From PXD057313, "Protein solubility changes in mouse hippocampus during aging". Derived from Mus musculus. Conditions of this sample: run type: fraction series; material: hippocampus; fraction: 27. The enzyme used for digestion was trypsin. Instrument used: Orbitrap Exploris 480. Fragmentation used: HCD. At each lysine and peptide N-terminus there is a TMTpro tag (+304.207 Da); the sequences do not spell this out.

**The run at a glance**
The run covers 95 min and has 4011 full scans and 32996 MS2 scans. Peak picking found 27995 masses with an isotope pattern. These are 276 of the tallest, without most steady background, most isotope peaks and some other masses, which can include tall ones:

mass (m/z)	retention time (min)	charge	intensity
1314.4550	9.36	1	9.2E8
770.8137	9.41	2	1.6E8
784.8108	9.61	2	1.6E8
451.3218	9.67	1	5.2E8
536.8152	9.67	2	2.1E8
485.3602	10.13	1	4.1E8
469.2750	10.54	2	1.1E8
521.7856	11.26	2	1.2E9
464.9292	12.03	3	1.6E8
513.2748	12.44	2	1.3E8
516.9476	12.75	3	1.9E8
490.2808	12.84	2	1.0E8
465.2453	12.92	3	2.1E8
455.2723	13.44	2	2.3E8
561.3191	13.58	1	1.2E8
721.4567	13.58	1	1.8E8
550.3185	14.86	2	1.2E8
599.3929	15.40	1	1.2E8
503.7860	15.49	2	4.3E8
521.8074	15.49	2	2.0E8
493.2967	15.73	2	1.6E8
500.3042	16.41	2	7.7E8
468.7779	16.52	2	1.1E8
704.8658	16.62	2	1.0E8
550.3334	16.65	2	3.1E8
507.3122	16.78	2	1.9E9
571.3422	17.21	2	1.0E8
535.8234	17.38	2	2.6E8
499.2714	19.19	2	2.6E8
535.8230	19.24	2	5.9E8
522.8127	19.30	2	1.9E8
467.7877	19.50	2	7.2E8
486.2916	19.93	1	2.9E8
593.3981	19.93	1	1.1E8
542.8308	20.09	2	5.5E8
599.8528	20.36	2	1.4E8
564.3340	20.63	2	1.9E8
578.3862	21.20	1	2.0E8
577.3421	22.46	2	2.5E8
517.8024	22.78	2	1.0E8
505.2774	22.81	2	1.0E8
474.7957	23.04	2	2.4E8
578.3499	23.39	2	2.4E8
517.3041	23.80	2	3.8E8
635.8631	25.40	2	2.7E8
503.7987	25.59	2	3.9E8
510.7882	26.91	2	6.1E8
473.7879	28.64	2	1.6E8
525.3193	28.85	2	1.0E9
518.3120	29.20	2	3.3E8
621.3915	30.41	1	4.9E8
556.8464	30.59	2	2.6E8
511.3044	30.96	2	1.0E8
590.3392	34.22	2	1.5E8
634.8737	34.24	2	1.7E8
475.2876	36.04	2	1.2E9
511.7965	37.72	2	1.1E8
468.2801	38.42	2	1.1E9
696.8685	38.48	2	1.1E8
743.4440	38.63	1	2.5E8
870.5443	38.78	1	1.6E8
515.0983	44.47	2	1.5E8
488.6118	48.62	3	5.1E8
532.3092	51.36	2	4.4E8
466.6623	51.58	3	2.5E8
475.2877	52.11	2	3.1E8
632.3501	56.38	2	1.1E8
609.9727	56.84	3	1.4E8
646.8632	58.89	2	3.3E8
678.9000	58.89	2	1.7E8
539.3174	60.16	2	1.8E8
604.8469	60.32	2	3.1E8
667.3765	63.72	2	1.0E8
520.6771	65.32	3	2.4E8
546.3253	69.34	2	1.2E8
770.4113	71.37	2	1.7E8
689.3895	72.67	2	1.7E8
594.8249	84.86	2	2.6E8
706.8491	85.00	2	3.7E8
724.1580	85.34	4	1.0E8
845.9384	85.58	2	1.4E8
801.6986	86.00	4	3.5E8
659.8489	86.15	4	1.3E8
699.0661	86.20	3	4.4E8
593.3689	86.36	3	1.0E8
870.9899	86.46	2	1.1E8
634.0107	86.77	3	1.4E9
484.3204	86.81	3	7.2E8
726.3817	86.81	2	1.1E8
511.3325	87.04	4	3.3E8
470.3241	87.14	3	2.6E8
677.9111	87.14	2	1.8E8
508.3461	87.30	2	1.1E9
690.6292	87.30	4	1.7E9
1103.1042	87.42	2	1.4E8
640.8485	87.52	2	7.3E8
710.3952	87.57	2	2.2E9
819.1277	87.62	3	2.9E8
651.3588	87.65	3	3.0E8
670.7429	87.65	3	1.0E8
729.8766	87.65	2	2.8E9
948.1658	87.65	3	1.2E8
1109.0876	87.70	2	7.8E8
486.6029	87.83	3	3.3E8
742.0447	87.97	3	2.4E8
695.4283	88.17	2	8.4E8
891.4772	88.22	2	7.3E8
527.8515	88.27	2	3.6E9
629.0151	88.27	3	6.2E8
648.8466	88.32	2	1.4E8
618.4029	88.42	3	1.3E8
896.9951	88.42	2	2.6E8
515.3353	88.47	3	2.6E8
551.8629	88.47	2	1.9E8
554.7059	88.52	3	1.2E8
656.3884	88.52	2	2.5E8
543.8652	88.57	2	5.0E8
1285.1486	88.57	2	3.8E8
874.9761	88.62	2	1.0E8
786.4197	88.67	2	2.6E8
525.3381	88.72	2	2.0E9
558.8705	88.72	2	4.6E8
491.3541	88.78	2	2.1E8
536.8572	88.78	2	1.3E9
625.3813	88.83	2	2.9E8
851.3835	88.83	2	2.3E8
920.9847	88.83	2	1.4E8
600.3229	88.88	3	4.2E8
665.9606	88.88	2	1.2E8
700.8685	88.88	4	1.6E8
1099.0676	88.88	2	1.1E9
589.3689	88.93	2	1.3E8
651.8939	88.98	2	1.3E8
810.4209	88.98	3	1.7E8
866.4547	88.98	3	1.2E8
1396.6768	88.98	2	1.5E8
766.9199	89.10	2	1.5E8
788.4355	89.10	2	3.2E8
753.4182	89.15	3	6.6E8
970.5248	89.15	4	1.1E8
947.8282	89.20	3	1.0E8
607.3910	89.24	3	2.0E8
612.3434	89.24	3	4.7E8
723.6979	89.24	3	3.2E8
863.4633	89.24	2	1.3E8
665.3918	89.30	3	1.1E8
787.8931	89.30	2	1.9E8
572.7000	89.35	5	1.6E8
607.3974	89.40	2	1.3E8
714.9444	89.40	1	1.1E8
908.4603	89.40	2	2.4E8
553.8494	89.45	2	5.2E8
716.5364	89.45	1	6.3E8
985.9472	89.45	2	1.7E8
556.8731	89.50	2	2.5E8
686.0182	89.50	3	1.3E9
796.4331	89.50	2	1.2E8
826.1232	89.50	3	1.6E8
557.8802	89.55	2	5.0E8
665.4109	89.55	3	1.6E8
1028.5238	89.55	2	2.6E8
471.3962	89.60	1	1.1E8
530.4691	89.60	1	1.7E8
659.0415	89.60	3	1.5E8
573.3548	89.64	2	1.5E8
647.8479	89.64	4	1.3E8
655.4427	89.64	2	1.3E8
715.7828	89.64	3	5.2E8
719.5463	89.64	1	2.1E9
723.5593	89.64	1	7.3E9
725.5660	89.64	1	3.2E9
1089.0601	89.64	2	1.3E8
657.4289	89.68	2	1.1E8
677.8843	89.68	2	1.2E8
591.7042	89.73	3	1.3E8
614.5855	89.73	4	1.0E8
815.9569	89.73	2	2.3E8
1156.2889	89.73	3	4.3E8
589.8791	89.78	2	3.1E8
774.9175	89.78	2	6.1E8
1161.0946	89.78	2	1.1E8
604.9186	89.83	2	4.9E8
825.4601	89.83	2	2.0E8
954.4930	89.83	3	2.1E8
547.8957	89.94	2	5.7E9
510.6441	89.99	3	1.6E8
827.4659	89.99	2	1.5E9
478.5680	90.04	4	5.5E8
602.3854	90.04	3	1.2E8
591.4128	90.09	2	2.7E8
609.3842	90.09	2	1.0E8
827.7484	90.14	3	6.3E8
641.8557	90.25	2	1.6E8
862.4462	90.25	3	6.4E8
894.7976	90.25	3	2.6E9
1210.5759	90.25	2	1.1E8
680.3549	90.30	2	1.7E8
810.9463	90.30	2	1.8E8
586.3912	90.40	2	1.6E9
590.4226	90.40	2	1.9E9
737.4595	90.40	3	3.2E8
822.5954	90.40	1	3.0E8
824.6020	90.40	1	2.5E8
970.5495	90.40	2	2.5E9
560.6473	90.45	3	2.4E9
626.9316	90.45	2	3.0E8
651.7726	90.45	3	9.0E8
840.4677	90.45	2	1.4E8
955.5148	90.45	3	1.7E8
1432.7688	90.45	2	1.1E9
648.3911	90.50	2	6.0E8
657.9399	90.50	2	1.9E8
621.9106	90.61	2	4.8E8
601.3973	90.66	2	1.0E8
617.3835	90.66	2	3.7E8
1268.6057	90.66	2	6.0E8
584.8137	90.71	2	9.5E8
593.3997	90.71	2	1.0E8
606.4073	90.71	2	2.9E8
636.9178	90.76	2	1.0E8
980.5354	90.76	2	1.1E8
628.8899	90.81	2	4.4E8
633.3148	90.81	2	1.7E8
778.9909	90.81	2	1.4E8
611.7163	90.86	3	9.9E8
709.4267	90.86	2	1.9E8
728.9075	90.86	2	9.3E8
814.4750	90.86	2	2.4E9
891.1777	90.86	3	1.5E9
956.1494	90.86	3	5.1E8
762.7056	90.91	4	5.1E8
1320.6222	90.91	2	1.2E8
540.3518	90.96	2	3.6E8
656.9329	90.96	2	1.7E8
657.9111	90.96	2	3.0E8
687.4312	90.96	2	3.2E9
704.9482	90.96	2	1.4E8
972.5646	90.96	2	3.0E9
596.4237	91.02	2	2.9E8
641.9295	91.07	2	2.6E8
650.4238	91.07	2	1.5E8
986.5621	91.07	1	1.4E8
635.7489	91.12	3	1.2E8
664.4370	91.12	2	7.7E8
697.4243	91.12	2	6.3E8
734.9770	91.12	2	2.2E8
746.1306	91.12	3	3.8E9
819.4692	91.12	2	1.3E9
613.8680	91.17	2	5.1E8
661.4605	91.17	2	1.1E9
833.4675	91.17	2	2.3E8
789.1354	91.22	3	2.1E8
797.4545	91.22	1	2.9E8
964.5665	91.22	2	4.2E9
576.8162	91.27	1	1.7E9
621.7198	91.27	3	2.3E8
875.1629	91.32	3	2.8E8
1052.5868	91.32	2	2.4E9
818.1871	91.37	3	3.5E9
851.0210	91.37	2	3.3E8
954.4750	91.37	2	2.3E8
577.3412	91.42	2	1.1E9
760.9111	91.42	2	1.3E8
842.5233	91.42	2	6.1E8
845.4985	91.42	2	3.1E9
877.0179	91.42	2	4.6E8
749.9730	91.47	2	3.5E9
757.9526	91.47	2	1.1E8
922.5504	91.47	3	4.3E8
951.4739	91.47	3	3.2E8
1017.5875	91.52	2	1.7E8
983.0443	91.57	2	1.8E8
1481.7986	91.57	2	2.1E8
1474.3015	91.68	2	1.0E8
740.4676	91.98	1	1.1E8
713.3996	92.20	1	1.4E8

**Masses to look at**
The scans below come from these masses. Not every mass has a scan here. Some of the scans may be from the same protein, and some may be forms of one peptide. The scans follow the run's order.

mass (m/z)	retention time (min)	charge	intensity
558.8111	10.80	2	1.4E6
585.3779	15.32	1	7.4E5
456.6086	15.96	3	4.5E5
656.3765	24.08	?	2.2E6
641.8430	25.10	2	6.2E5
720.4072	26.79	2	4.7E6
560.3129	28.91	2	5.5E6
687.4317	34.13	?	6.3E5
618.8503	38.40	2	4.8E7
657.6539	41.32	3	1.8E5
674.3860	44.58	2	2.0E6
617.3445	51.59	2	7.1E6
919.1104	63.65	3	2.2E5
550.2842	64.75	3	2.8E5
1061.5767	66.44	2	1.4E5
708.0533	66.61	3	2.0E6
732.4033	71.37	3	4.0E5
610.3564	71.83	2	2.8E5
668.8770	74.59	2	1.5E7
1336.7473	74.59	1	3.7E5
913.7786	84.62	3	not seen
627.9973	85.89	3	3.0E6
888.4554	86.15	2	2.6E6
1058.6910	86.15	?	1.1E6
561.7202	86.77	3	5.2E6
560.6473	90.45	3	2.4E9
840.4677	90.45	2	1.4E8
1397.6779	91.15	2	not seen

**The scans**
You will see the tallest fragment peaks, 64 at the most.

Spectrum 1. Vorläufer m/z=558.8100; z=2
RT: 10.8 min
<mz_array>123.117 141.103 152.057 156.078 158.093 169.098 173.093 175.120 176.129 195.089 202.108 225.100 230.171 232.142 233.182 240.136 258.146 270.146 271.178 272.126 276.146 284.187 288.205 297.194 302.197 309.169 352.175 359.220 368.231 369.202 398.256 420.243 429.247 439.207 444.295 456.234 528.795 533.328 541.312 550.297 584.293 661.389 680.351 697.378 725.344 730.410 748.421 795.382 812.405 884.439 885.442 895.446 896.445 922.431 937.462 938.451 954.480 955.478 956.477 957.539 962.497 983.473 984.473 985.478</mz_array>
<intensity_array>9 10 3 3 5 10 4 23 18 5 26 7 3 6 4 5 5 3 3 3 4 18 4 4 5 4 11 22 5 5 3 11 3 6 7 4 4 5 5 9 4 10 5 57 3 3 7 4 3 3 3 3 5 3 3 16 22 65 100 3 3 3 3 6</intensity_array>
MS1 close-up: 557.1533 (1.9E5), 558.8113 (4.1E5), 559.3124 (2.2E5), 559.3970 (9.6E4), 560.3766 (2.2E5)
Best candidate: DLQSHGR
Estimated probability: 99%
Alternative assignments: none found
Protein: Prickle-like protein 2 (Prickle2, Q80Y24)
Assignments: 158.093 y1-NH3 | 175.120 y1 | 232.142 y2 | 352.175 y3-NH3 | 369.202 y3 | 420.243 b1 | 439.207 y4-NH3 | 456.234 y4 | 533.328 b2 | 550.297 parent-NH3²⁺ | 584.293 y5 | 661.389 b3 | 680.351 y6-NH3 | 697.378 y6 | 730.410 b4-H2O | 748.421 b4

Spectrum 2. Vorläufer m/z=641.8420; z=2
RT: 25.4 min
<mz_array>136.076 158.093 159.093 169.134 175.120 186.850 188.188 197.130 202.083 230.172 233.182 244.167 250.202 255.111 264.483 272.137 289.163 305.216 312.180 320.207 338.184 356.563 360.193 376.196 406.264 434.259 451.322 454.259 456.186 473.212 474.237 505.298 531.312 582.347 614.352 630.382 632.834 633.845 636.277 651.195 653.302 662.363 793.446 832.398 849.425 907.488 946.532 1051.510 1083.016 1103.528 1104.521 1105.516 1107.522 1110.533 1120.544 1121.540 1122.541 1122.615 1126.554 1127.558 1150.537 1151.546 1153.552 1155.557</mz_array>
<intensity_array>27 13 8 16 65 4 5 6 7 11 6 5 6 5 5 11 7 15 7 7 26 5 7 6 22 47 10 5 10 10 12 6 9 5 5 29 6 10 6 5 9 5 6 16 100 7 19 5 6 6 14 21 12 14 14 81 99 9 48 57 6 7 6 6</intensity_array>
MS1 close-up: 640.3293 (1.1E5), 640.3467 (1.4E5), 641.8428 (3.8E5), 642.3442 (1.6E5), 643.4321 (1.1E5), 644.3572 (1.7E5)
Best candidate: EPVYNSNR
Estimated probability: 99%
Alternative assignments: none found
Protein: Rho GTPase-activating protein 26 (Arhgap26, Q6ZQ82)
Assignments: 136.076 Y immonium | 158.093 y1-NH3 | 175.120 y1 | 272.137 y2-NH3 | 289.163 y2 | 305.216 cleaved tag | 360.193 int. PVY | 376.196 y3 | 406.264 a1 | 434.259 b1 | 473.212 y4-NH3 | 474.237 int. PVYN | 531.312 b2 | 630.382 b3 | 632.834 parent-H2O²⁺ | 636.277 y5-NH3 | 653.302 y5 | 793.446 b4 | 832.398 y7-NH3 | 849.425 y7 | 907.488 b5

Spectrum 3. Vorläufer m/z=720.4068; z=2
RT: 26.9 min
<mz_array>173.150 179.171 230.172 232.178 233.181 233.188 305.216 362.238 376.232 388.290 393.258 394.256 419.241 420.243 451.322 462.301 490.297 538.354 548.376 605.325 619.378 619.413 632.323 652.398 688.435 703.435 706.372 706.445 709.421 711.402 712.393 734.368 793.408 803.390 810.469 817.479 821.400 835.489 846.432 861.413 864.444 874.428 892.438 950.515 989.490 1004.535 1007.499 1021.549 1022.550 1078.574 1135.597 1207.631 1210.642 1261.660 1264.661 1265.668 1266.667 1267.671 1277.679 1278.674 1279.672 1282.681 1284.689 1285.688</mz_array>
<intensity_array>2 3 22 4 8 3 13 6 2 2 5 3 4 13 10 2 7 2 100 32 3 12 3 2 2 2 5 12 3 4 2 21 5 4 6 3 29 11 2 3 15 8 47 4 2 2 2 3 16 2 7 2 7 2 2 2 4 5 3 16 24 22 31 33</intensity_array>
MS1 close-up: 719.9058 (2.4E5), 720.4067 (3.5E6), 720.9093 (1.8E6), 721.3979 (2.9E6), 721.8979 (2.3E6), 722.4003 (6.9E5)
Best candidate: GQDESAPK
Estimated probability: 99%
Alternative assignments: none found
Protein: SEC23-interacting protein (Sec23ip, Q6NZC7)
Assignments: 305.216 cleaved tag | 362.238 b1 | 451.322 y1 | 462.301 a2 | 490.297 b2 | 548.376 y2 | 605.325 b3 | 619.413 y3 | 688.435 y4-H2O | 706.372 a4 | 706.445 y4 | 711.402 parent-H2O²⁺ | 734.368 b4 | 793.408 a5 | 803.390 b5-H2O | 817.479 y5-H2O | 821.400 b5 | 835.489 y5 | 864.444 a6 | 874.428 b6-H2O | 892.438 b6 | 950.515 y6 | 989.490 b7 | 1078.574 y7

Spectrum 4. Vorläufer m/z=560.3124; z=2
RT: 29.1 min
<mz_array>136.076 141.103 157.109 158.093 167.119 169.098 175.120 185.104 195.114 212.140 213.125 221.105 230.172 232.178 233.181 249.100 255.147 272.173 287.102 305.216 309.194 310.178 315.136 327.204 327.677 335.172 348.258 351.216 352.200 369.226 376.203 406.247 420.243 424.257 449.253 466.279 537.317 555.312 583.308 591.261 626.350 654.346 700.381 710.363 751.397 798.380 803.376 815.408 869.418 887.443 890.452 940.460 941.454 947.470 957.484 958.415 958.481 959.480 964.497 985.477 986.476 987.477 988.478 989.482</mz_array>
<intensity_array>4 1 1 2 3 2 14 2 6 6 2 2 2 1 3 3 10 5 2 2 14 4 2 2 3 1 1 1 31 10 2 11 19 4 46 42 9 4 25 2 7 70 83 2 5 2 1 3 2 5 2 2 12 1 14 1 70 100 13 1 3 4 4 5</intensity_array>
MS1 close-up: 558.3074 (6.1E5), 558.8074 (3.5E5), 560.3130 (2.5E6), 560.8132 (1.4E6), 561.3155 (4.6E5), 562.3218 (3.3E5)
Best candidate: DYAPPPR
Estimated probability: 99%
Alternative assignments: none found
Protein: RNA-binding motif protein, X chromosome (Rbmx, Q9WV02) (or a close relative)
Assignments: 136.076 Y immonium | 141.103 int. AP-CO | 157.109 y1-H2O | 158.093 y1-NH3 | 167.119 int. PP-CO | 169.098 int. AP | 175.120 y1 | 195.114 int. PP | 255.147 y2-NH3 | 272.173 y2 | 305.216 cleaved tag | 351.216 y3-H2O | 352.200 y3-NH3 | 369.226 y3 | 420.243 b1 | 449.253 y4-NH3 | 466.279 y4 | 537.317 y5 | 555.312 a2 | 583.308 b2 | 626.350 a3 | 654.346 b3 | 700.381 y6 | 751.397 b4

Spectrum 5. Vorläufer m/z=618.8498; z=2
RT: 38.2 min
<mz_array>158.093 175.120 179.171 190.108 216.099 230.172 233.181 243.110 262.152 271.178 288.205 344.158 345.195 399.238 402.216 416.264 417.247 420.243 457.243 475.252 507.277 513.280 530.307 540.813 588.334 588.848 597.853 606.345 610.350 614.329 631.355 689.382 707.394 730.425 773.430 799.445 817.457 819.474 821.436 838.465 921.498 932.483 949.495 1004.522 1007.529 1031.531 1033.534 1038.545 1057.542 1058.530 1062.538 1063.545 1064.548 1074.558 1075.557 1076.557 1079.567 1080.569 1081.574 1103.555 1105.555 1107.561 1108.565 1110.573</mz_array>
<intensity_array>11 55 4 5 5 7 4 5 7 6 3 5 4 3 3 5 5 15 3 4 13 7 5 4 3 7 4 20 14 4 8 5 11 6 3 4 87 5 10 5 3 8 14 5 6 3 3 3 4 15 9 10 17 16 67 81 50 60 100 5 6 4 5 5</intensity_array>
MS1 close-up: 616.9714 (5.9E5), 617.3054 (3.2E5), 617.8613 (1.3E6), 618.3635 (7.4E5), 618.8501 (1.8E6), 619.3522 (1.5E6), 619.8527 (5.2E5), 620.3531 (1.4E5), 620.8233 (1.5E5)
Best candidate: DSVTNQIR
Estimated probability: 99%
Alternative assignments: none found
Protein: Receptor-type tyrosine-protein phosphatase zeta (Ptprz1, B9EKR1)
Assignments: 158.093 y1-NH3 | 175.120 y1 | 271.178 y2-NH3 | 288.205 y2 | 344.158 int. TNQ | 399.238 y3-NH3 | 416.264 y3 | 420.243 b1 | 457.243 int. TNQI | 507.277 b2 | 513.280 y4-NH3 | 530.307 y4 | 588.334 b3-H2O | 606.345 b3 | 614.329 y5-NH3 | 631.355 y5 | 689.382 b4-H2O | 707.394 b4 | 730.425 y6 | 799.445 y7-H2O | 817.457 y7 | 821.436 b5 | 921.498 a6 | 949.495 b6

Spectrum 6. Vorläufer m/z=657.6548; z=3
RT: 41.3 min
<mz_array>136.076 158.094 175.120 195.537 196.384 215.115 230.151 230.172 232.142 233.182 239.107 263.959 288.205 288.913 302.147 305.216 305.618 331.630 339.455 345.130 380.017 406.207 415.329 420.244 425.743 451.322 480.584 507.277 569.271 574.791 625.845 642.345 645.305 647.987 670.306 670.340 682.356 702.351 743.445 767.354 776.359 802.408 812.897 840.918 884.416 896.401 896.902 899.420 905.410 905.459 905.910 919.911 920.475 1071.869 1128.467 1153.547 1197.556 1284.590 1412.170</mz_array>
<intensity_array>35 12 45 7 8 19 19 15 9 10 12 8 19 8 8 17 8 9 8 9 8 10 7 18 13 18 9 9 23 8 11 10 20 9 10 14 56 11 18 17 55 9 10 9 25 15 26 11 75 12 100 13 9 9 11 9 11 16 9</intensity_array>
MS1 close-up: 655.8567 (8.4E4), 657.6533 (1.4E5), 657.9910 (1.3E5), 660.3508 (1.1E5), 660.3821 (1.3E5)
Best candidate: DSYSSSRSDLYSSGR
Estimated probability: 99%
Alternative assignments: none found
Protein: RNA-binding motif protein, X chromosome (Rbmx, Q9WV02) (or a close relative)
Assignments: 136.076 Y immonium | 158.094 y1-NH3 | 175.120 y1 | 215.115 y2-NH3 | 232.142 y2 | 302.147 y3-NH3 | 305.216 cleaved tag | 406.207 y4 | 420.244 b1 | 507.277 b2 | 569.271 y5 | 642.345 a3 | 645.305 b9²⁺ | 670.340 b3 | 682.356 y6 | 767.354 y14-H2O²⁺ | 776.359 y14²⁺ | 884.416 y8 | 1197.556 y11-NH3 | 1284.590 y12-NH3

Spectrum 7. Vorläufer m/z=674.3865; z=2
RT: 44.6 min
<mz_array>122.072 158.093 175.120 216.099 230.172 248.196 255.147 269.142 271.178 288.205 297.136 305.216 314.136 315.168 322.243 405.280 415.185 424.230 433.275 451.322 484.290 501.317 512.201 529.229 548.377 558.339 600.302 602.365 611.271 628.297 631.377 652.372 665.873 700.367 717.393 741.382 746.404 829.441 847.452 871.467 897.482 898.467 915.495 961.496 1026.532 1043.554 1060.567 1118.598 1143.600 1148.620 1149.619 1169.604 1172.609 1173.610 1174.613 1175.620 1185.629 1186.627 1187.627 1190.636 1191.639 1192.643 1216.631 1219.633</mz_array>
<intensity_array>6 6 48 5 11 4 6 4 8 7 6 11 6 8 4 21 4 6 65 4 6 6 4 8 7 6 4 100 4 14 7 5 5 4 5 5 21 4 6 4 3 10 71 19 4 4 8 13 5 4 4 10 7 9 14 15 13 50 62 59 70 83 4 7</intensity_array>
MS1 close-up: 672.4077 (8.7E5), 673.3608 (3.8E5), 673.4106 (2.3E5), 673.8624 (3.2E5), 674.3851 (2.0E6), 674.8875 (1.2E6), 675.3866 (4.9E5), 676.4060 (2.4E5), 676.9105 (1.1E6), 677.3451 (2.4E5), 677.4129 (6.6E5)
Best candidate: QPTDTNVIR
Estimated probability: 99%
Alternative assignments: none found
Protein: Tetratricopeptide repeat protein 9A (Ttc9, Q3V038)
Assignments: 158.093 y1-NH3 | 175.120 y1 | 216.099 int. TN | 271.178 y2-NH3 | 288.205 y2 | 305.216 cleaved tag | 314.136 int. PTD | 315.168 int. TNV | 405.280 a1 | 415.185 int. PTDT | 433.275 b1 | 484.290 y4-NH3 | 501.317 y4 | 529.229 int. PTDTN | 602.365 y5 | 628.297 int. PTDTNV | 631.377 b3 | 665.873 parent-NH3²⁺ | 700.367 y6-NH3 | 717.393 y6 | 746.404 b4 | 829.441 b5-H2O | 847.452 b5 | 897.482 y8-H2O | 898.467 y8-NH3 | 915.495 y8 | 961.496 b6 | 1060.567 b7

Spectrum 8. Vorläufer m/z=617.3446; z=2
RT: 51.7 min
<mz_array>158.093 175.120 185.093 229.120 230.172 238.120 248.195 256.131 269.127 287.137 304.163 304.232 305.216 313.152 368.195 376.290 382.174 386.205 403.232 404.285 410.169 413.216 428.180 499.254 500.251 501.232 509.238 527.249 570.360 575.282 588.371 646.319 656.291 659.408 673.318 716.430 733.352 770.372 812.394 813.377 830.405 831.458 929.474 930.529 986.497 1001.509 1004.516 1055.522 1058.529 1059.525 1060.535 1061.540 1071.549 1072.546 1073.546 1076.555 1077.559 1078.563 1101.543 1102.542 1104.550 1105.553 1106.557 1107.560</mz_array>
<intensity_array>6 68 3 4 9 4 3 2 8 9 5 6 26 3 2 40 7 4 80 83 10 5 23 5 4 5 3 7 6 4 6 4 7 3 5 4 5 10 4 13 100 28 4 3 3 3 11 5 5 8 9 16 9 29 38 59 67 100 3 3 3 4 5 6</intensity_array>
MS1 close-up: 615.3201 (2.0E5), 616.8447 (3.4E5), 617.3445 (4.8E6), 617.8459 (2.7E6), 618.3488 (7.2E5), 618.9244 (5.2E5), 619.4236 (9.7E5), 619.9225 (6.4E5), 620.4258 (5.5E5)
Best candidate: VPSAGDVER
Estimated probability: 99%
Alternative assignments: none found
Protein: Mitochondrial import receptor subunit TOM34 (Tomm34, Q9CYG7)
Assignments: 158.093 y1-NH3 | 175.120 y1 | 185.093 int. PS | 229.120 int. VE | 238.120 int. PSA-H2O | 256.131 int. PSA | 287.137 y2-NH3 | 304.163 y2 | 305.216 cleaved tag | 313.152 int. PSAG | 376.290 a1 | 386.205 y3-NH3 | 403.232 y3 | 404.285 b1 | 428.180 int. PSAGD | 500.251 y4-H2O | 501.232 y4-NH3 | 527.249 int. PSAGDV | 570.360 b3-H2O | 575.282 y5 | 588.371 b3 | 646.319 y6 | 659.408 b4 | 716.430 b5 | 733.352 y7 | 812.394 y8-H2O | 813.377 y8-NH3 | 830.405 y8 | 831.458 b6 | 930.529 b7

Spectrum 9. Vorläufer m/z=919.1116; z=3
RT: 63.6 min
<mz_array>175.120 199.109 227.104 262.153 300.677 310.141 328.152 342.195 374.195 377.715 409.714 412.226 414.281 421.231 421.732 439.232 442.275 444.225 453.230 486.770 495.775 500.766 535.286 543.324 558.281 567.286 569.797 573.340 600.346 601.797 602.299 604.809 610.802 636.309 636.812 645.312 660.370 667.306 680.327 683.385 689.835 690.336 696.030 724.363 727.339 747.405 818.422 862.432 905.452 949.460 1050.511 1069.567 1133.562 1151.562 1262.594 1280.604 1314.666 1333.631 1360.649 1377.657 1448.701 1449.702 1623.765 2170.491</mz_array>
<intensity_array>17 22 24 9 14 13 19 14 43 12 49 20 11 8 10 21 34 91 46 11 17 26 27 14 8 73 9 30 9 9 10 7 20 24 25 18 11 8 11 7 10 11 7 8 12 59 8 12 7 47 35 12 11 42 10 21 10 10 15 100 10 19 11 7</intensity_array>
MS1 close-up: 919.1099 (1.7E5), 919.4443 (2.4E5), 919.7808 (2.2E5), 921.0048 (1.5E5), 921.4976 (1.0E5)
Best candidate: HTGM[+15.9949]ASIDSSAPETTSDSSPTLSR
Estimated probability: 99%
Alternative assignments: none found
Protein: Zinc finger SWIM domain-containing protein 8 (Zswim8, Q3UHH1)
Assignments: 175.120 y1 | 199.109 int. PT | 227.104 int. PE | 262.153 y2 | 300.677 b3²⁺ | 310.141 int. PET-H2O | 328.152 int. PET | 374.195 b4²⁺ | 409.714 b5²⁺ | 414.281 a1 | 442.275 b1 | 444.225 b6-H2O²⁺ | 453.230 b6²⁺ | 500.766 b7-H2O²⁺ | 543.324 b2 | 558.281 b8-H2O²⁺ | 567.286 b8²⁺ | 573.340 y5 | 600.346 b3 | 601.797 b9-H2O²⁺ | 602.299 b9-H2O²⁺ isotope | 610.802 b9²⁺ | 645.312 b10-H2O²⁺ | 660.370 y6 | 680.327 y13-H2O²⁺ | 683.385 b4-CH4SO | 689.835 b11²⁺ | 690.336 b11²⁺ isotope | 747.405 y7 | 818.422 b5 | 862.432 y8 | 905.452 b6 | 949.460 y9 | 1050.511 y10 | 1069.567 b8-CH4SO | 1133.562 b8 | 1151.562 y11 | 1262.594 y12-H2O | 1280.604 y12 | 1314.666 b11-CH4SO | 1360.649 b11-H2O | 1377.657 y13 | 1448.701 y14

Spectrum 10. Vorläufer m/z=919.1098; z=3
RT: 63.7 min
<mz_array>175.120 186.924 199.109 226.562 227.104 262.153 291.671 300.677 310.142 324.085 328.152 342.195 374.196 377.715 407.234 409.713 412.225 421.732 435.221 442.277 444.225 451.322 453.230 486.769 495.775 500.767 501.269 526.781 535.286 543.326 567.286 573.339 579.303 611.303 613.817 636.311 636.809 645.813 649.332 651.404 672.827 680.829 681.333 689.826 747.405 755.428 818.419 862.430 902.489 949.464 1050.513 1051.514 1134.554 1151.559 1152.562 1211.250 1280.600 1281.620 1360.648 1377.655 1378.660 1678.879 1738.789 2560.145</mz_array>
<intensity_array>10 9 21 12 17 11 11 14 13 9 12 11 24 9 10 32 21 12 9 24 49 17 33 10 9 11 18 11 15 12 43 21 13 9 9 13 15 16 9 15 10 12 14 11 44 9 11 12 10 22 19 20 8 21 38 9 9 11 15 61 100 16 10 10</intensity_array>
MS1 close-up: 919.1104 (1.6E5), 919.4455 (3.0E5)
Same precursor as scan 9 and at about the same time. Recurring here: that scan's y5, y7, y8, y9, y10, y11, y12 and y13.
Best candidate: HTGM[+15.9949]ASIDSSAPETTSDSSPTLSR
Estimated probability: 99%
Alternative assignments: none found
Protein: Zinc finger SWIM domain-containing protein 8 (Zswim8, Q3UHH1)
Assignments: 175.120 y1 | 199.109 int. PT | 227.104 int. PE | 262.153 y2 | 291.671 b3-H2O²⁺ | 300.677 b3²⁺ | 310.142 int. PET-H2O | 328.152 int. PET | 374.196 b4²⁺ | 409.713 b5²⁺ | 442.277 b1 | 444.225 b6-H2O²⁺ | 453.230 b6²⁺ | 500.767 b7-H2O²⁺ | 543.326 b2 | 567.286 b8²⁺ | 573.339 y5 | 680.829 b11-H2O²⁺ | 681.333 b11-H2O²⁺ isotope | 747.405 y7 | 818.419 b5 | 862.430 y8 | 949.464 y9 | 1050.513 y10 | 1051.514 y10 isotope | 1151.559 y11 | 1280.600 y12 | 1360.648 b11-H2O | 1377.655 y13 | 1378.660 b11

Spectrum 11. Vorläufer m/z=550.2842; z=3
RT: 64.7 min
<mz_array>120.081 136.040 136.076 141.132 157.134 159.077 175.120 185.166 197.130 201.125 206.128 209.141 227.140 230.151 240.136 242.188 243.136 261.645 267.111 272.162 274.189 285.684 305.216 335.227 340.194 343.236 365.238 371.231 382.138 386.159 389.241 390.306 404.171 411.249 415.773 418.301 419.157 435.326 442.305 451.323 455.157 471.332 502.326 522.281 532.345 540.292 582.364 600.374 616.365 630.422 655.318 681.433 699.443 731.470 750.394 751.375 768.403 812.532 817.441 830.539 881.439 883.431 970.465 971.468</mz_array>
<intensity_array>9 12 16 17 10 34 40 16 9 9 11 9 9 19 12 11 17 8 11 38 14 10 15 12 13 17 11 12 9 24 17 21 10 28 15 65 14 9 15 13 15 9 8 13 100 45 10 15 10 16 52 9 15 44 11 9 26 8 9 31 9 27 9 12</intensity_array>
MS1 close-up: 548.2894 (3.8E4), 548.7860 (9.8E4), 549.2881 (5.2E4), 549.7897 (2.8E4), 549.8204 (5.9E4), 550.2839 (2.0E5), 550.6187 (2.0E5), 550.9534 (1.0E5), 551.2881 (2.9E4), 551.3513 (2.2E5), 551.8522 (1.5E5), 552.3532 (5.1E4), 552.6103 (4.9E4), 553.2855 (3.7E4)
Best candidate: LNM[+15.9949]SDLDEHVR
Estimated probability: 99%
Alternative assignments: none found
Protein: AMP deaminase 3 (Ampd3, O08739)
Assignments: 175.120 y1 | 206.128 y3²⁺ | 261.645 y4-H2O²⁺ | 267.111 int. EH | 274.189 y2 | 305.216 cleaved tag | 382.138 int. DEH | 390.306 a1 | 411.249 y3 | 418.301 b1 | 522.281 y4-H2O | 532.345 b2 | 540.292 y4 | 655.318 y5 | 750.394 y6-H2O | 751.375 y6-NH3 | 768.403 y6 | 817.441 b5-CH4SO | 881.439 b5 | 883.431 y7 | 970.465 y8

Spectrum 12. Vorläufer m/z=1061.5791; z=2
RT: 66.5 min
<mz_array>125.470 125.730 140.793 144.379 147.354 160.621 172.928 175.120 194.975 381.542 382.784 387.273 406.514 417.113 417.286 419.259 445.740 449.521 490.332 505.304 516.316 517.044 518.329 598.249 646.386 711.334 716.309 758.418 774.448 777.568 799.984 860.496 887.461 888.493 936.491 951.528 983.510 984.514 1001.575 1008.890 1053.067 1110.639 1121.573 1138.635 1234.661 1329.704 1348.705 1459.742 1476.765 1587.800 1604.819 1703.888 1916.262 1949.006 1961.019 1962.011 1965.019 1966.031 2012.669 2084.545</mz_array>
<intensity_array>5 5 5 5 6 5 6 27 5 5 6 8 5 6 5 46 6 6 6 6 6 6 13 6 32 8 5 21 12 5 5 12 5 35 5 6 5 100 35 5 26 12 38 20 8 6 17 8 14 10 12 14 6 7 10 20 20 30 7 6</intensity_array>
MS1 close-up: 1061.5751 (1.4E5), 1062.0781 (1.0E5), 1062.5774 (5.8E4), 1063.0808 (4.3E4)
Best candidate: NVQQNIHPENQELVR
Estimated probability: 99%
Alternative assignments: none found
Protein: E3 ubiquitin-protein ligase RNF170 (Rnf170, Q8CBG9)
Assignments: 175.120 y1 | 387.273 y3 | 419.259 b1 | 490.332 a2 | 516.316 y4 | 518.329 b2 | 598.249 int. PENQE | 646.386 b3 | 711.334 int. PENQEL | 758.418 y6 | 774.448 b4 | 860.496 a5 | 887.461 y7 | 888.493 b5 | 984.514 y8 | 1001.575 b6 | 1053.067 parent-NH3²⁺ | 1110.639 a7 | 1121.573 y9 | 1138.635 b7 | 1234.661 y10 | 1348.705 y11 | 1459.742 y12-NH3 | 1476.765 y12 | 1587.800 y13-NH3 | 1604.819 y13 | 1703.888 y14

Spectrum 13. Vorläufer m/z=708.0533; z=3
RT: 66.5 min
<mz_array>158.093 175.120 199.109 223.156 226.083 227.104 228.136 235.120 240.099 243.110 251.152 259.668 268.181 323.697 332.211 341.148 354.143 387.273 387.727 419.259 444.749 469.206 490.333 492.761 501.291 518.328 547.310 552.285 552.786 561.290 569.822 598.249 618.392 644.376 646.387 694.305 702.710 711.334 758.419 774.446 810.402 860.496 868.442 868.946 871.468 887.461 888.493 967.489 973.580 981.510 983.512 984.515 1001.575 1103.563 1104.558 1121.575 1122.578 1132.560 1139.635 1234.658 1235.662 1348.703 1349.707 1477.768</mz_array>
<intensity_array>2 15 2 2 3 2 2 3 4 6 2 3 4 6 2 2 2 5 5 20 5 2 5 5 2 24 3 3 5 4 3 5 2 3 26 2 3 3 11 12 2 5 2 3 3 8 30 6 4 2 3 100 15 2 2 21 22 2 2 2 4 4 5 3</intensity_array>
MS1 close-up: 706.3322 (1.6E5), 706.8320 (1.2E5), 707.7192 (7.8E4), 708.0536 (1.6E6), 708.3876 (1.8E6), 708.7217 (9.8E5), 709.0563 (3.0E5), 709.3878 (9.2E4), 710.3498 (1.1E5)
Same neutral mass as scan 12, at another charge and at about the same time. Shared peaks include that scan's y1, y3, y6, y7, y8, y9, y10 and y11.
Best candidate: NVQQNIHPENQELVR
Estimated probability: 99%
Alternative assignments: none found
Protein: E3 ubiquitin-protein ligase RNF170 (Rnf170, Q8CBG9)
Assignments: 158.093 y1-NH3 | 175.120 y1 | 199.109 int. PE-CO | 223.156 int. IH-CO | 227.104 int. PE | 228.136 int. VQ | 235.120 int. HP | 243.110 int. QN | 251.152 int. IH | 341.148 int. PEN | 387.273 y3 | 419.259 b1 | 469.206 int. PENQ | 490.333 a2 | 492.761 y8²⁺ | 518.328 b2 | 552.285 y9-H2O²⁺ | 561.290 y9²⁺ | 569.822 b7²⁺ | 598.249 int. PENQE | 618.392 a3 | 644.376 y5 | 646.387 b3 | 711.334 int. PENQEL | 758.419 y6 | 774.446 b4 | 860.496 a5 | 868.442 b12²⁺ | 868.946 b12²⁺ isotope | 871.468 b5-NH3 | 887.461 y7 | 888.493 b5 | 967.489 y8-NH3 | 973.580 a6 | 984.515 y8 | 1001.575 b6 | 1103.563 y9-H2O | 1104.558 y9-NH3 | 1121.575 y9 | 1122.578 y9 isotope | 1234.658 y10 | 1348.703 y11 | 1349.707 y11 isotope

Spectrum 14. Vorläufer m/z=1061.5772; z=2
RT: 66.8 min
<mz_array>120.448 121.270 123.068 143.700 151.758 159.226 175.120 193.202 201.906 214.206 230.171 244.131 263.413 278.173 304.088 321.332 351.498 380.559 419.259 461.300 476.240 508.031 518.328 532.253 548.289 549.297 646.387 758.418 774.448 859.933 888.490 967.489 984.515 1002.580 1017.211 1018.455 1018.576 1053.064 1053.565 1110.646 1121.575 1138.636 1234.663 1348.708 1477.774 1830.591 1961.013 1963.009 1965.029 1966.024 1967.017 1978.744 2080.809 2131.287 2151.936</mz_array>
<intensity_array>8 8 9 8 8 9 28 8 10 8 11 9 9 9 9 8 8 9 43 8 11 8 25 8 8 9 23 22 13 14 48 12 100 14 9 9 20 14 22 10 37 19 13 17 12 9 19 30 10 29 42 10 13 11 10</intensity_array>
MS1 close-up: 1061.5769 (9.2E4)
Same neutral mass as scan 13, at another charge and at about the same time. Recurring here: that scan's b4, b5, y1, y6, y8, y9, y10 and y11.
Best candidate: NVQQNIHPENQELVR
Estimated probability: 99%
Alternative assignments: none found
Protein: E3 ubiquitin-protein ligase RNF170 (Rnf170, Q8CBG9)
Assignments: 175.120 y1 | 419.259 b1 | 518.328 b2 | 646.387 b3 | 758.418 y6 | 774.448 b4 | 859.933 b12-NH3²⁺ | 888.490 b5 | 967.489 y8-NH3 | 984.515 y8 | 1053.064 parent-NH3²⁺ | 1053.565 parent-NH3²⁺ isotope | 1110.646 a7 | 1121.575 y9 | 1138.636 b7 | 1234.663 y10 | 1348.708 y11

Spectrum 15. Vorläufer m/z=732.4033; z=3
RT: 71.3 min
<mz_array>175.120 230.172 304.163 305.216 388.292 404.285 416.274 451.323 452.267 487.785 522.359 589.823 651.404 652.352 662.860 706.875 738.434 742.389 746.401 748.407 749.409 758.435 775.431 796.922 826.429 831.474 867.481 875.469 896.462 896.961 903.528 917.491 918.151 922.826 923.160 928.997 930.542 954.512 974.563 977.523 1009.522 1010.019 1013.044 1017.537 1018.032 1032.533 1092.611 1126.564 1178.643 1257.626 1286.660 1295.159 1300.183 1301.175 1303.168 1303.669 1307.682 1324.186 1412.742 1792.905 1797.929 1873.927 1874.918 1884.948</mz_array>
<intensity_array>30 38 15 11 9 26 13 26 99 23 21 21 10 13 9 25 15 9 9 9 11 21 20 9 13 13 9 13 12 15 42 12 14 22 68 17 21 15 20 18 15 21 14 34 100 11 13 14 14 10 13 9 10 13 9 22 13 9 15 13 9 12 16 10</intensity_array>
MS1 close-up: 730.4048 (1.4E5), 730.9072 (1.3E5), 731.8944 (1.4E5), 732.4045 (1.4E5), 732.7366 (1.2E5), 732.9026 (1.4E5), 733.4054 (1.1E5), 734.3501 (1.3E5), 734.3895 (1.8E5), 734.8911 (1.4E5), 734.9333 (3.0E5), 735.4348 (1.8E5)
Best candidate: VAENGLESPEKEER
Estimated probability: 90%
Alternative assignments: none found
Protein: Serine/threonine-protein kinase LMTK3 (Lmtk3, Q5XJV6)
Assignments: 175.120 y1 | 304.163 y2 | 305.216 cleaved tag | 404.285 b1 | 589.823 y7²⁺ | 775.431 b5 | 896.462 y13²⁺ | 896.961 y13²⁺ isotope | 977.523 y5-NH3 | 1178.643 y7 | 1307.682 y8

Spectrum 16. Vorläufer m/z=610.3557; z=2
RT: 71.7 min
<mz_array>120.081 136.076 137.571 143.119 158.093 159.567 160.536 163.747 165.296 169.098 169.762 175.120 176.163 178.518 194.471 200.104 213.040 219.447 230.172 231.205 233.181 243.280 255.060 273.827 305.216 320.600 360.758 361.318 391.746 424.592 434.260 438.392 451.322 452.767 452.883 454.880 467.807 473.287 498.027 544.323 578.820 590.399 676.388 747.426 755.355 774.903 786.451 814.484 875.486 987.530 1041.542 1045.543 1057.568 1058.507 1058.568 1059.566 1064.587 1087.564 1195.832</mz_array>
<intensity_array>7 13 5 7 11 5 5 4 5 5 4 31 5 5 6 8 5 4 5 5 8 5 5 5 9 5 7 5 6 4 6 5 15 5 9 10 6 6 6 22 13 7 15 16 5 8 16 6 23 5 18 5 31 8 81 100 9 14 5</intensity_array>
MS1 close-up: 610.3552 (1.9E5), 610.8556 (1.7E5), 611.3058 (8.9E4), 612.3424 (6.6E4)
Best candidate: ELEAQLGR
Estimated probability: 95%
Alternative assignments: none found
Protein: Centrosomal protein CCDC61 (Ccdc61, Q3UJV1)
Assignments: 158.093 y1-NH3 | 175.120 y1 | 305.216 cleaved tag | 434.260 b1 | 473.287 y4 | 544.323 y5 | 676.388 b3 | 747.426 b4 | 786.451 y7 | 875.486 b5

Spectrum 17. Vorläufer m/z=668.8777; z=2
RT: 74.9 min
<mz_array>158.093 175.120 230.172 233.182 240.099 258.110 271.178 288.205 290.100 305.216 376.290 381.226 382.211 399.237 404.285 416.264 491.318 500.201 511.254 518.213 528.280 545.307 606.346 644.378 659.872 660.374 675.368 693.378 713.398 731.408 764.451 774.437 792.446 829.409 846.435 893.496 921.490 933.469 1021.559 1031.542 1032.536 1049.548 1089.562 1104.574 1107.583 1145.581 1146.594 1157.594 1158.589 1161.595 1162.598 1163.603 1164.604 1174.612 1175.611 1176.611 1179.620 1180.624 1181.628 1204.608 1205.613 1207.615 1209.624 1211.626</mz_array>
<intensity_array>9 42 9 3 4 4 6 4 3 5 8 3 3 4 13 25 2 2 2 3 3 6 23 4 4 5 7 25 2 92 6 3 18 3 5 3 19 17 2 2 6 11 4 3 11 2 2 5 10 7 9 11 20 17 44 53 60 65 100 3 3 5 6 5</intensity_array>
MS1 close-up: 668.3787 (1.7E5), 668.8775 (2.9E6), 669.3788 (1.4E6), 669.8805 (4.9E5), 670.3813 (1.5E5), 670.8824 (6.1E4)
Best candidate: VSDSVEQLR
Estimated probability: 99%
Alternative assignments: none found
Protein: Mitochondrial import receptor subunit TOM34 (Tomm34, Q9CYG7)
Assignments: 158.093 y1-NH3 | 175.120 y1 | 240.099 int. EQ-H2O | 258.110 int. EQ | 271.178 y2-NH3 | 288.205 y2 | 290.100 int. SDS | 305.216 cleaved tag | 376.290 a1 | 399.237 y3-NH3 | 404.285 b1 | 416.264 y3 | 491.318 b2 | 528.280 y4-NH3 | 545.307 y4 | 606.346 b3 | 644.378 y5 | 659.872 parent-H2O²⁺ | 660.374 parent-H2O²⁺ isotope | 675.368 b4-H2O | 693.378 b4 | 713.398 y6-H2O | 731.408 y6 | 764.451 a5 | 774.437 b5-H2O | 792.446 b5 | 829.409 y7-NH3 | 846.435 y7 | 893.496 a6 | 921.490 b6 | 933.469 y8 | 1021.559 a7 | 1031.542 b7-H2O | 1049.548 b7

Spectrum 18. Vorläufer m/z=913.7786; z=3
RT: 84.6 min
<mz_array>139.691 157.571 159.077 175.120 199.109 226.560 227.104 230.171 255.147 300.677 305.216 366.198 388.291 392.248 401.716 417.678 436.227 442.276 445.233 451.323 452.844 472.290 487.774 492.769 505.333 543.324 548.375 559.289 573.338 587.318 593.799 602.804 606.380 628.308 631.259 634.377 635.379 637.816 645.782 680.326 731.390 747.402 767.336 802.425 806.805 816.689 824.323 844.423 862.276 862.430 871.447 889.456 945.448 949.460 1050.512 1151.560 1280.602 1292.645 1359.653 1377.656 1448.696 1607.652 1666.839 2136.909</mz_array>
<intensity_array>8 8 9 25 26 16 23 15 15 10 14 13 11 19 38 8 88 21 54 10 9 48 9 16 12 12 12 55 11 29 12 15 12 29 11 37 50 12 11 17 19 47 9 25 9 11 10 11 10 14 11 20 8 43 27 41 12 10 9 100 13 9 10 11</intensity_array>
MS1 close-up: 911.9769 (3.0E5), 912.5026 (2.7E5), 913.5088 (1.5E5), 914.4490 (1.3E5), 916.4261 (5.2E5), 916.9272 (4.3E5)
Compared with scan 10, the neutral mass is about 15.99 Da lighter. Recurring here: scan 10's y5, y7, y8, y9, y10, y11, y12 and y13. Moved by the same mass, divided by the ion's charge: that scan's b4²⁺ to 366.198, b5 to 802.425, b5²⁺ to 401.716, b6²⁺ to 445.233, b8²⁺ to 559.289.
Best candidate: HTGMASIDSSAPETTSDSSPTLSR
Estimated probability: 98%
Alternative assignments: none found
Protein: Zinc finger SWIM domain-containing protein 8 (Zswim8, Q3UHH1)
Assignments: 159.077 int. TG | 175.120 y1 | 199.109 int. PT | 227.104 int. PE | 300.677 b3²⁺ | 305.216 cleaved tag | 366.198 b4²⁺ | 401.716 b5²⁺ | 436.227 b6-H2O²⁺ | 442.276 b1 | 445.233 b6²⁺ | 492.769 b7-H2O²⁺ | 543.324 b2 | 559.289 b8²⁺ | 573.338 y5 | 593.799 b9-H2O²⁺ | 602.804 b9²⁺ | 631.259 int. PETTSD | 680.326 y13-H2O²⁺ | 731.390 b4 | 747.402 y7 | 802.425 b5 | 844.423 y8-H2O | 862.430 y8 | 871.447 b6-H2O | 889.456 b6 | 949.460 y9 | 1050.512 y10 | 1151.560 y11 | 1280.602 y12 | 1359.653 y13-H2O | 1377.656 y13 | 1448.696 y14

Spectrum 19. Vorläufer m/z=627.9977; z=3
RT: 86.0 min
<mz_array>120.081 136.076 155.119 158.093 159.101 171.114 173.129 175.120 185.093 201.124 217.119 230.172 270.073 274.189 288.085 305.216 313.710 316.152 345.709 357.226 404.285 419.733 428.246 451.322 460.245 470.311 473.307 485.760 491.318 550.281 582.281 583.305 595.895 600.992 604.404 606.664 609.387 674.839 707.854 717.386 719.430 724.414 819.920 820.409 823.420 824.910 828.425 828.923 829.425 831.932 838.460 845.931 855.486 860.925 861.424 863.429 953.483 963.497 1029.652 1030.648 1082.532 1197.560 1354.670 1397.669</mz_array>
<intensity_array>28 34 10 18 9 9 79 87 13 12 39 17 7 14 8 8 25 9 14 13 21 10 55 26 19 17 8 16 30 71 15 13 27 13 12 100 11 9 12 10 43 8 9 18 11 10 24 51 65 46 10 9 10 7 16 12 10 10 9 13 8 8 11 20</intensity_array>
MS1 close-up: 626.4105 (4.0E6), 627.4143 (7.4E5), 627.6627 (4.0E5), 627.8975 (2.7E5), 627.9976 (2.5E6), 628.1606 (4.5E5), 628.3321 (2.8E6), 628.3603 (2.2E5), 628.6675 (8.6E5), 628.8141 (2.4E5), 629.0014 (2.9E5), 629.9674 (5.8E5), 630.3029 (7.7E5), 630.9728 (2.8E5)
Best candidate: VSLDEDNDRLM[+15.9949]VR
Estimated probability: 99%
Alternative assignments: none found
Protein: Seizure 6-like protein 2 (Sez6l2, Q4V9Z5)
Assignments: 158.093 y1-NH3 | 175.120 y1 | 274.189 y2 | 305.216 cleaved tag | 313.710 y5-CH4SO²⁺ | 316.152 int. SLD | 345.709 y5²⁺ | 357.226 y3-CH4SO | 404.285 b1 | 428.246 y7-CH4SO²⁺ | 460.245 y7²⁺ | 470.311 y4-CH4SO | 473.307 b2-H2O | 491.318 b2 | 550.281 y9-CH4SO²⁺ | 582.281 y9²⁺ | 604.404 b3 | 606.664 parent-CH4SO³⁺ | 674.839 b9²⁺ | 719.430 b4 | 855.486 y7-CH4SO | 963.497 b6

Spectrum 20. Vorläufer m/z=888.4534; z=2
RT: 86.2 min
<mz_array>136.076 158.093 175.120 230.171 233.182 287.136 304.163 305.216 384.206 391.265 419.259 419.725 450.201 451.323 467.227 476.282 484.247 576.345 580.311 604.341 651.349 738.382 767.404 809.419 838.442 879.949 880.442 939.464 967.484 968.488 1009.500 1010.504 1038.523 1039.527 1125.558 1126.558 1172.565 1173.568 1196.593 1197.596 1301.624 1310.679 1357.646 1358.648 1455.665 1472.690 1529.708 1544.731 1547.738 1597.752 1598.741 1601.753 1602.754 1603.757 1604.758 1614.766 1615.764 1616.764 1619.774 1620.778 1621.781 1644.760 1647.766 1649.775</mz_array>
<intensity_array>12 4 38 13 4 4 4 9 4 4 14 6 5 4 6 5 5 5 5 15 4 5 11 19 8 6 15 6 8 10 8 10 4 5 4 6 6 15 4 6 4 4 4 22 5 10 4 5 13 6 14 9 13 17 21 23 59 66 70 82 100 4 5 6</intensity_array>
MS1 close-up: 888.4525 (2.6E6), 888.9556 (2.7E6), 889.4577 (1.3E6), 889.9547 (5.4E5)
Best candidate: NGQYAEASALYER
Estimated probability: 99%
Alternative assignments: none found
Protein: a variant or close relative of Mitochondrial import receptor subunit TOM34 (Tomm34, Q9CYG7)
Assignments: 136.076 Y immonium | 158.093 y1-NH3 | 175.120 y1 | 287.136 y2-NH3 | 304.163 y2 | 305.216 cleaved tag | 391.265 a1 | 419.259 b1 | 450.201 y3-NH3 | 467.227 y3 | 476.282 b2 | 576.345 a3 | 580.311 y4 | 604.341 b3 | 651.349 y5 | 738.382 y6 | 767.404 b4 | 809.419 y7 | 838.442 b5 | 967.484 b6 | 1009.500 y9 | 1038.523 b7 | 1125.558 b8 | 1172.565 y10 | 1196.593 b9 | 1197.596 b9 isotope | 1357.646 y12

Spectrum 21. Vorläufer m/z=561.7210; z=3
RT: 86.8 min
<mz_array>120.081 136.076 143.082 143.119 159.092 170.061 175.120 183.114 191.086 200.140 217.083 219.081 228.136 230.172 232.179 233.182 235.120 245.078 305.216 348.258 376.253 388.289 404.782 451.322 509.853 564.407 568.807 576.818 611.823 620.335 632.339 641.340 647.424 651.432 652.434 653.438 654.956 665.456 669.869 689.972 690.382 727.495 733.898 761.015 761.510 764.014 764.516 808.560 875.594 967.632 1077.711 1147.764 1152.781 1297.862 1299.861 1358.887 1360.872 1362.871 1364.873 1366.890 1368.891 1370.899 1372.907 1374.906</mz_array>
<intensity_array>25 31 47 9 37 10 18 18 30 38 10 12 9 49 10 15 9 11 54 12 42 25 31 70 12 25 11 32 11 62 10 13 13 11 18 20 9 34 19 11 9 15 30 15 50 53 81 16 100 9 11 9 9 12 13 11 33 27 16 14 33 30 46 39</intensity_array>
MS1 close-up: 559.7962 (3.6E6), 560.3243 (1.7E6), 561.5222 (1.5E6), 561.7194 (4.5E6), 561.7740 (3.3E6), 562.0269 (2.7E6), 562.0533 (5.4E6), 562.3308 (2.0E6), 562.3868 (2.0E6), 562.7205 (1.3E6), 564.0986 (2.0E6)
Best candidate: AKPLTLK
Estimated probability: 98%
Alternative assignments: none found
Protein: Opioid growth factor receptor (Ogfr, Q99PG2) (or a close relative)
Assignments: 305.216 cleaved tag | 348.258 a1 | 376.253 b1 | 404.782 b2²⁺ | 451.322 y1 | 509.853 b4²⁺ | 564.407 y2 | 665.456 y3 | 761.510 y4-NH3 | 808.560 b2 | 875.594 y5

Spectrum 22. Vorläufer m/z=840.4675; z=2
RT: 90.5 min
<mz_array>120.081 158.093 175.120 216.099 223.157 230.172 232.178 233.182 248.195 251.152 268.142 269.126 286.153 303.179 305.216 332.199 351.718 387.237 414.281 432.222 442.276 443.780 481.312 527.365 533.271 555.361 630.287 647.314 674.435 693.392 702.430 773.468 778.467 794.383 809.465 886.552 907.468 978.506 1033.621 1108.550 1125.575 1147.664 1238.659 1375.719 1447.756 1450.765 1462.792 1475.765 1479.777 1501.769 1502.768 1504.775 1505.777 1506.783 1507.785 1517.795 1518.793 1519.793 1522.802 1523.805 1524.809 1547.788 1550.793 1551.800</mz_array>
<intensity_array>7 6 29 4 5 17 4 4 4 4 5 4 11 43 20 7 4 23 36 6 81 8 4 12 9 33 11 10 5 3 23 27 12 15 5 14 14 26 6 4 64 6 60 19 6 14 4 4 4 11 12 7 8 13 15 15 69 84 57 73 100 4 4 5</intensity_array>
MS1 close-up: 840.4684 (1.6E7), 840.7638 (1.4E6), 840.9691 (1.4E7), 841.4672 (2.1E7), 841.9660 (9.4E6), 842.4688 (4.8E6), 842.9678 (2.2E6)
Best candidate: HIFALFNTEQR
Estimated probability: 99%
Alternative assignments: none found
Protein: Dynamin-1 (Dnm1, P39053)
Assignments: 120.081 F immonium | 158.093 y1-NH3 | 175.120 y1 | 216.099 int. NT | 286.153 y2-NH3 | 303.179 y2 | 305.216 cleaved tag | 332.199 int. IFA | 414.281 a1 | 432.222 y3 | 442.276 b1 | 443.780 b5²⁺ | 527.365 a2 | 533.271 y4 | 555.361 b2 | 630.287 y5-NH3 | 647.314 y5 | 674.435 a3 | 702.430 b3 | 773.468 b4 | 794.383 y6 | 886.552 b5 | 907.468 y7 | 978.506 y8 | 1033.621 b6 | 1108.550 y9-NH3 | 1125.575 y9 | 1147.664 b7 | 1238.659 y10

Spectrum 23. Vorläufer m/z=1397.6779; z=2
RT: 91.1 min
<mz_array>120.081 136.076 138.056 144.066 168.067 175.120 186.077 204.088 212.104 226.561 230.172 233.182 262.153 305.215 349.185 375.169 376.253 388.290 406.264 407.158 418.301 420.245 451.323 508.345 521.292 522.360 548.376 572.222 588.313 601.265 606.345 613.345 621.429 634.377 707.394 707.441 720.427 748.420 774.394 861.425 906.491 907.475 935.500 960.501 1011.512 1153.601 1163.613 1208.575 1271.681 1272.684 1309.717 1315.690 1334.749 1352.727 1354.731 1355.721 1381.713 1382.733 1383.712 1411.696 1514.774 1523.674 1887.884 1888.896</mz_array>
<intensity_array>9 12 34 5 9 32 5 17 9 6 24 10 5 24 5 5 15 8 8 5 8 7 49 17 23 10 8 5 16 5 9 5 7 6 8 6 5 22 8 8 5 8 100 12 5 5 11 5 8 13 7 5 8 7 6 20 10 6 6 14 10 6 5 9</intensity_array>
Best candidate: ATETAEEEDDQPLSLSWPTNTR
Estimated probability: 90%
Alternative assignments: none found
Protein: Sodium/potassium/calcium exchanger 2 (Slc24a2, Q8BUN9)
Assignments: 175.120 y1 | 305.215 cleaved tag | 376.253 b1 | 588.313 y5 | 606.345 b3 | 707.394 b4 | 774.394 y6 | 861.425 y7 | 907.475 b6 | 1271.681 y11 | 1272.684 y11 isotope | 1514.774 y13 | 1523.674 b11 | 1887.884 y16 | 1888.896 y16 isotope

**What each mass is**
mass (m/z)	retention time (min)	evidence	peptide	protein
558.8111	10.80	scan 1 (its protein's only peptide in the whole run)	DLQSHGR	Prickle2 (rests on one peptide)
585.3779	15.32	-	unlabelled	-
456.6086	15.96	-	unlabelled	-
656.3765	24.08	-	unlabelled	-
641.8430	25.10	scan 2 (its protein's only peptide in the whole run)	EPVYNSNR	Arhgap26 (rests on one peptide)
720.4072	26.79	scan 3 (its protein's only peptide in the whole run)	GQDESAPK	Sec23ip (rests on one peptide)
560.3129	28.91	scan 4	DYAPPPR	Rbmx (or a close relative)
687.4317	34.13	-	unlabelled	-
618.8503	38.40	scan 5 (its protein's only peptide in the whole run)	DSVTNQIR	Ptprz1 (rests on one peptide)
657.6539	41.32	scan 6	DSYSSSRSDLYSSGR	Rbmx (or a close relative)
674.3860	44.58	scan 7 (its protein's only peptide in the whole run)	QPTDTNVIR	Ttc9 (rests on one peptide)
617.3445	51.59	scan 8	VPSAGDVER	Tomm34
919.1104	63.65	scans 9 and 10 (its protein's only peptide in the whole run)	HTGM[+15.9949]ASIDSSAPETTSDSSPTLSR	Zswim8 (rests on one peptide)
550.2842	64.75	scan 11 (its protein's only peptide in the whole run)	LNM[+15.9949]SDLDEHVR	Ampd3 (rests on one peptide)
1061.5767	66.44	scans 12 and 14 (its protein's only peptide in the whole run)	NVQQNIHPENQELVR	Rnf170 (rests on one peptide)
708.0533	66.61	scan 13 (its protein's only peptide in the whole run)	NVQQNIHPENQELVR	Rnf170 (rests on one peptide)
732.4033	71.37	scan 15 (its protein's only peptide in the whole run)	VAENGLESPEKEER	Lmtk3 (rests on one peptide)
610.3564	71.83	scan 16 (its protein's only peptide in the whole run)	ELEAQLGR	Ccdc61 (rests on one peptide)
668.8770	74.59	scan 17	VSDSVEQLR	Tomm34
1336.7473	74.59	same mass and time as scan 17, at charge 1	VSDSVEQLR	Tomm34
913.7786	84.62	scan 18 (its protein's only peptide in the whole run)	HTGMASIDSSAPETTSDSSPTLSR	Zswim8 (rests on one peptide)
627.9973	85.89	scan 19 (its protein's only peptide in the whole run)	VSLDEDNDRLM[+15.9949]VR	Sez6l2 (rests on one peptide)
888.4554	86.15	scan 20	NGQYAEASALYER	a variant or close relative of Tomm34
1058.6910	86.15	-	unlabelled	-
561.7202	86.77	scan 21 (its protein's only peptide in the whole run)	AKPLTLK	Ogfr (or a close relative) (rests on one peptide)
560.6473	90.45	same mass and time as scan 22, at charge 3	HIFALFNTEQR	Dnm1
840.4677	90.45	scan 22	HIFALFNTEQR	Dnm1
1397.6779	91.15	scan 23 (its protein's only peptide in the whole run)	ATETAEEEDDQPLSLSWPTNTR	Slc24a2 (rests on one peptide)

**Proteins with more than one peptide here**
- Scans 4 and 6: 2 peptides of RNA-binding motif protein, X chromosome (Rbmx, Q9WV02). These scans cover residues 233-239 and 325-339 of its 391 residues. Each could also come from a close relative.
- Scans 8, 17 and 20: 3 peptides of Mitochondrial import receptor subunit TOM34 (Tomm34, Q9CYG7) or of its close relatives.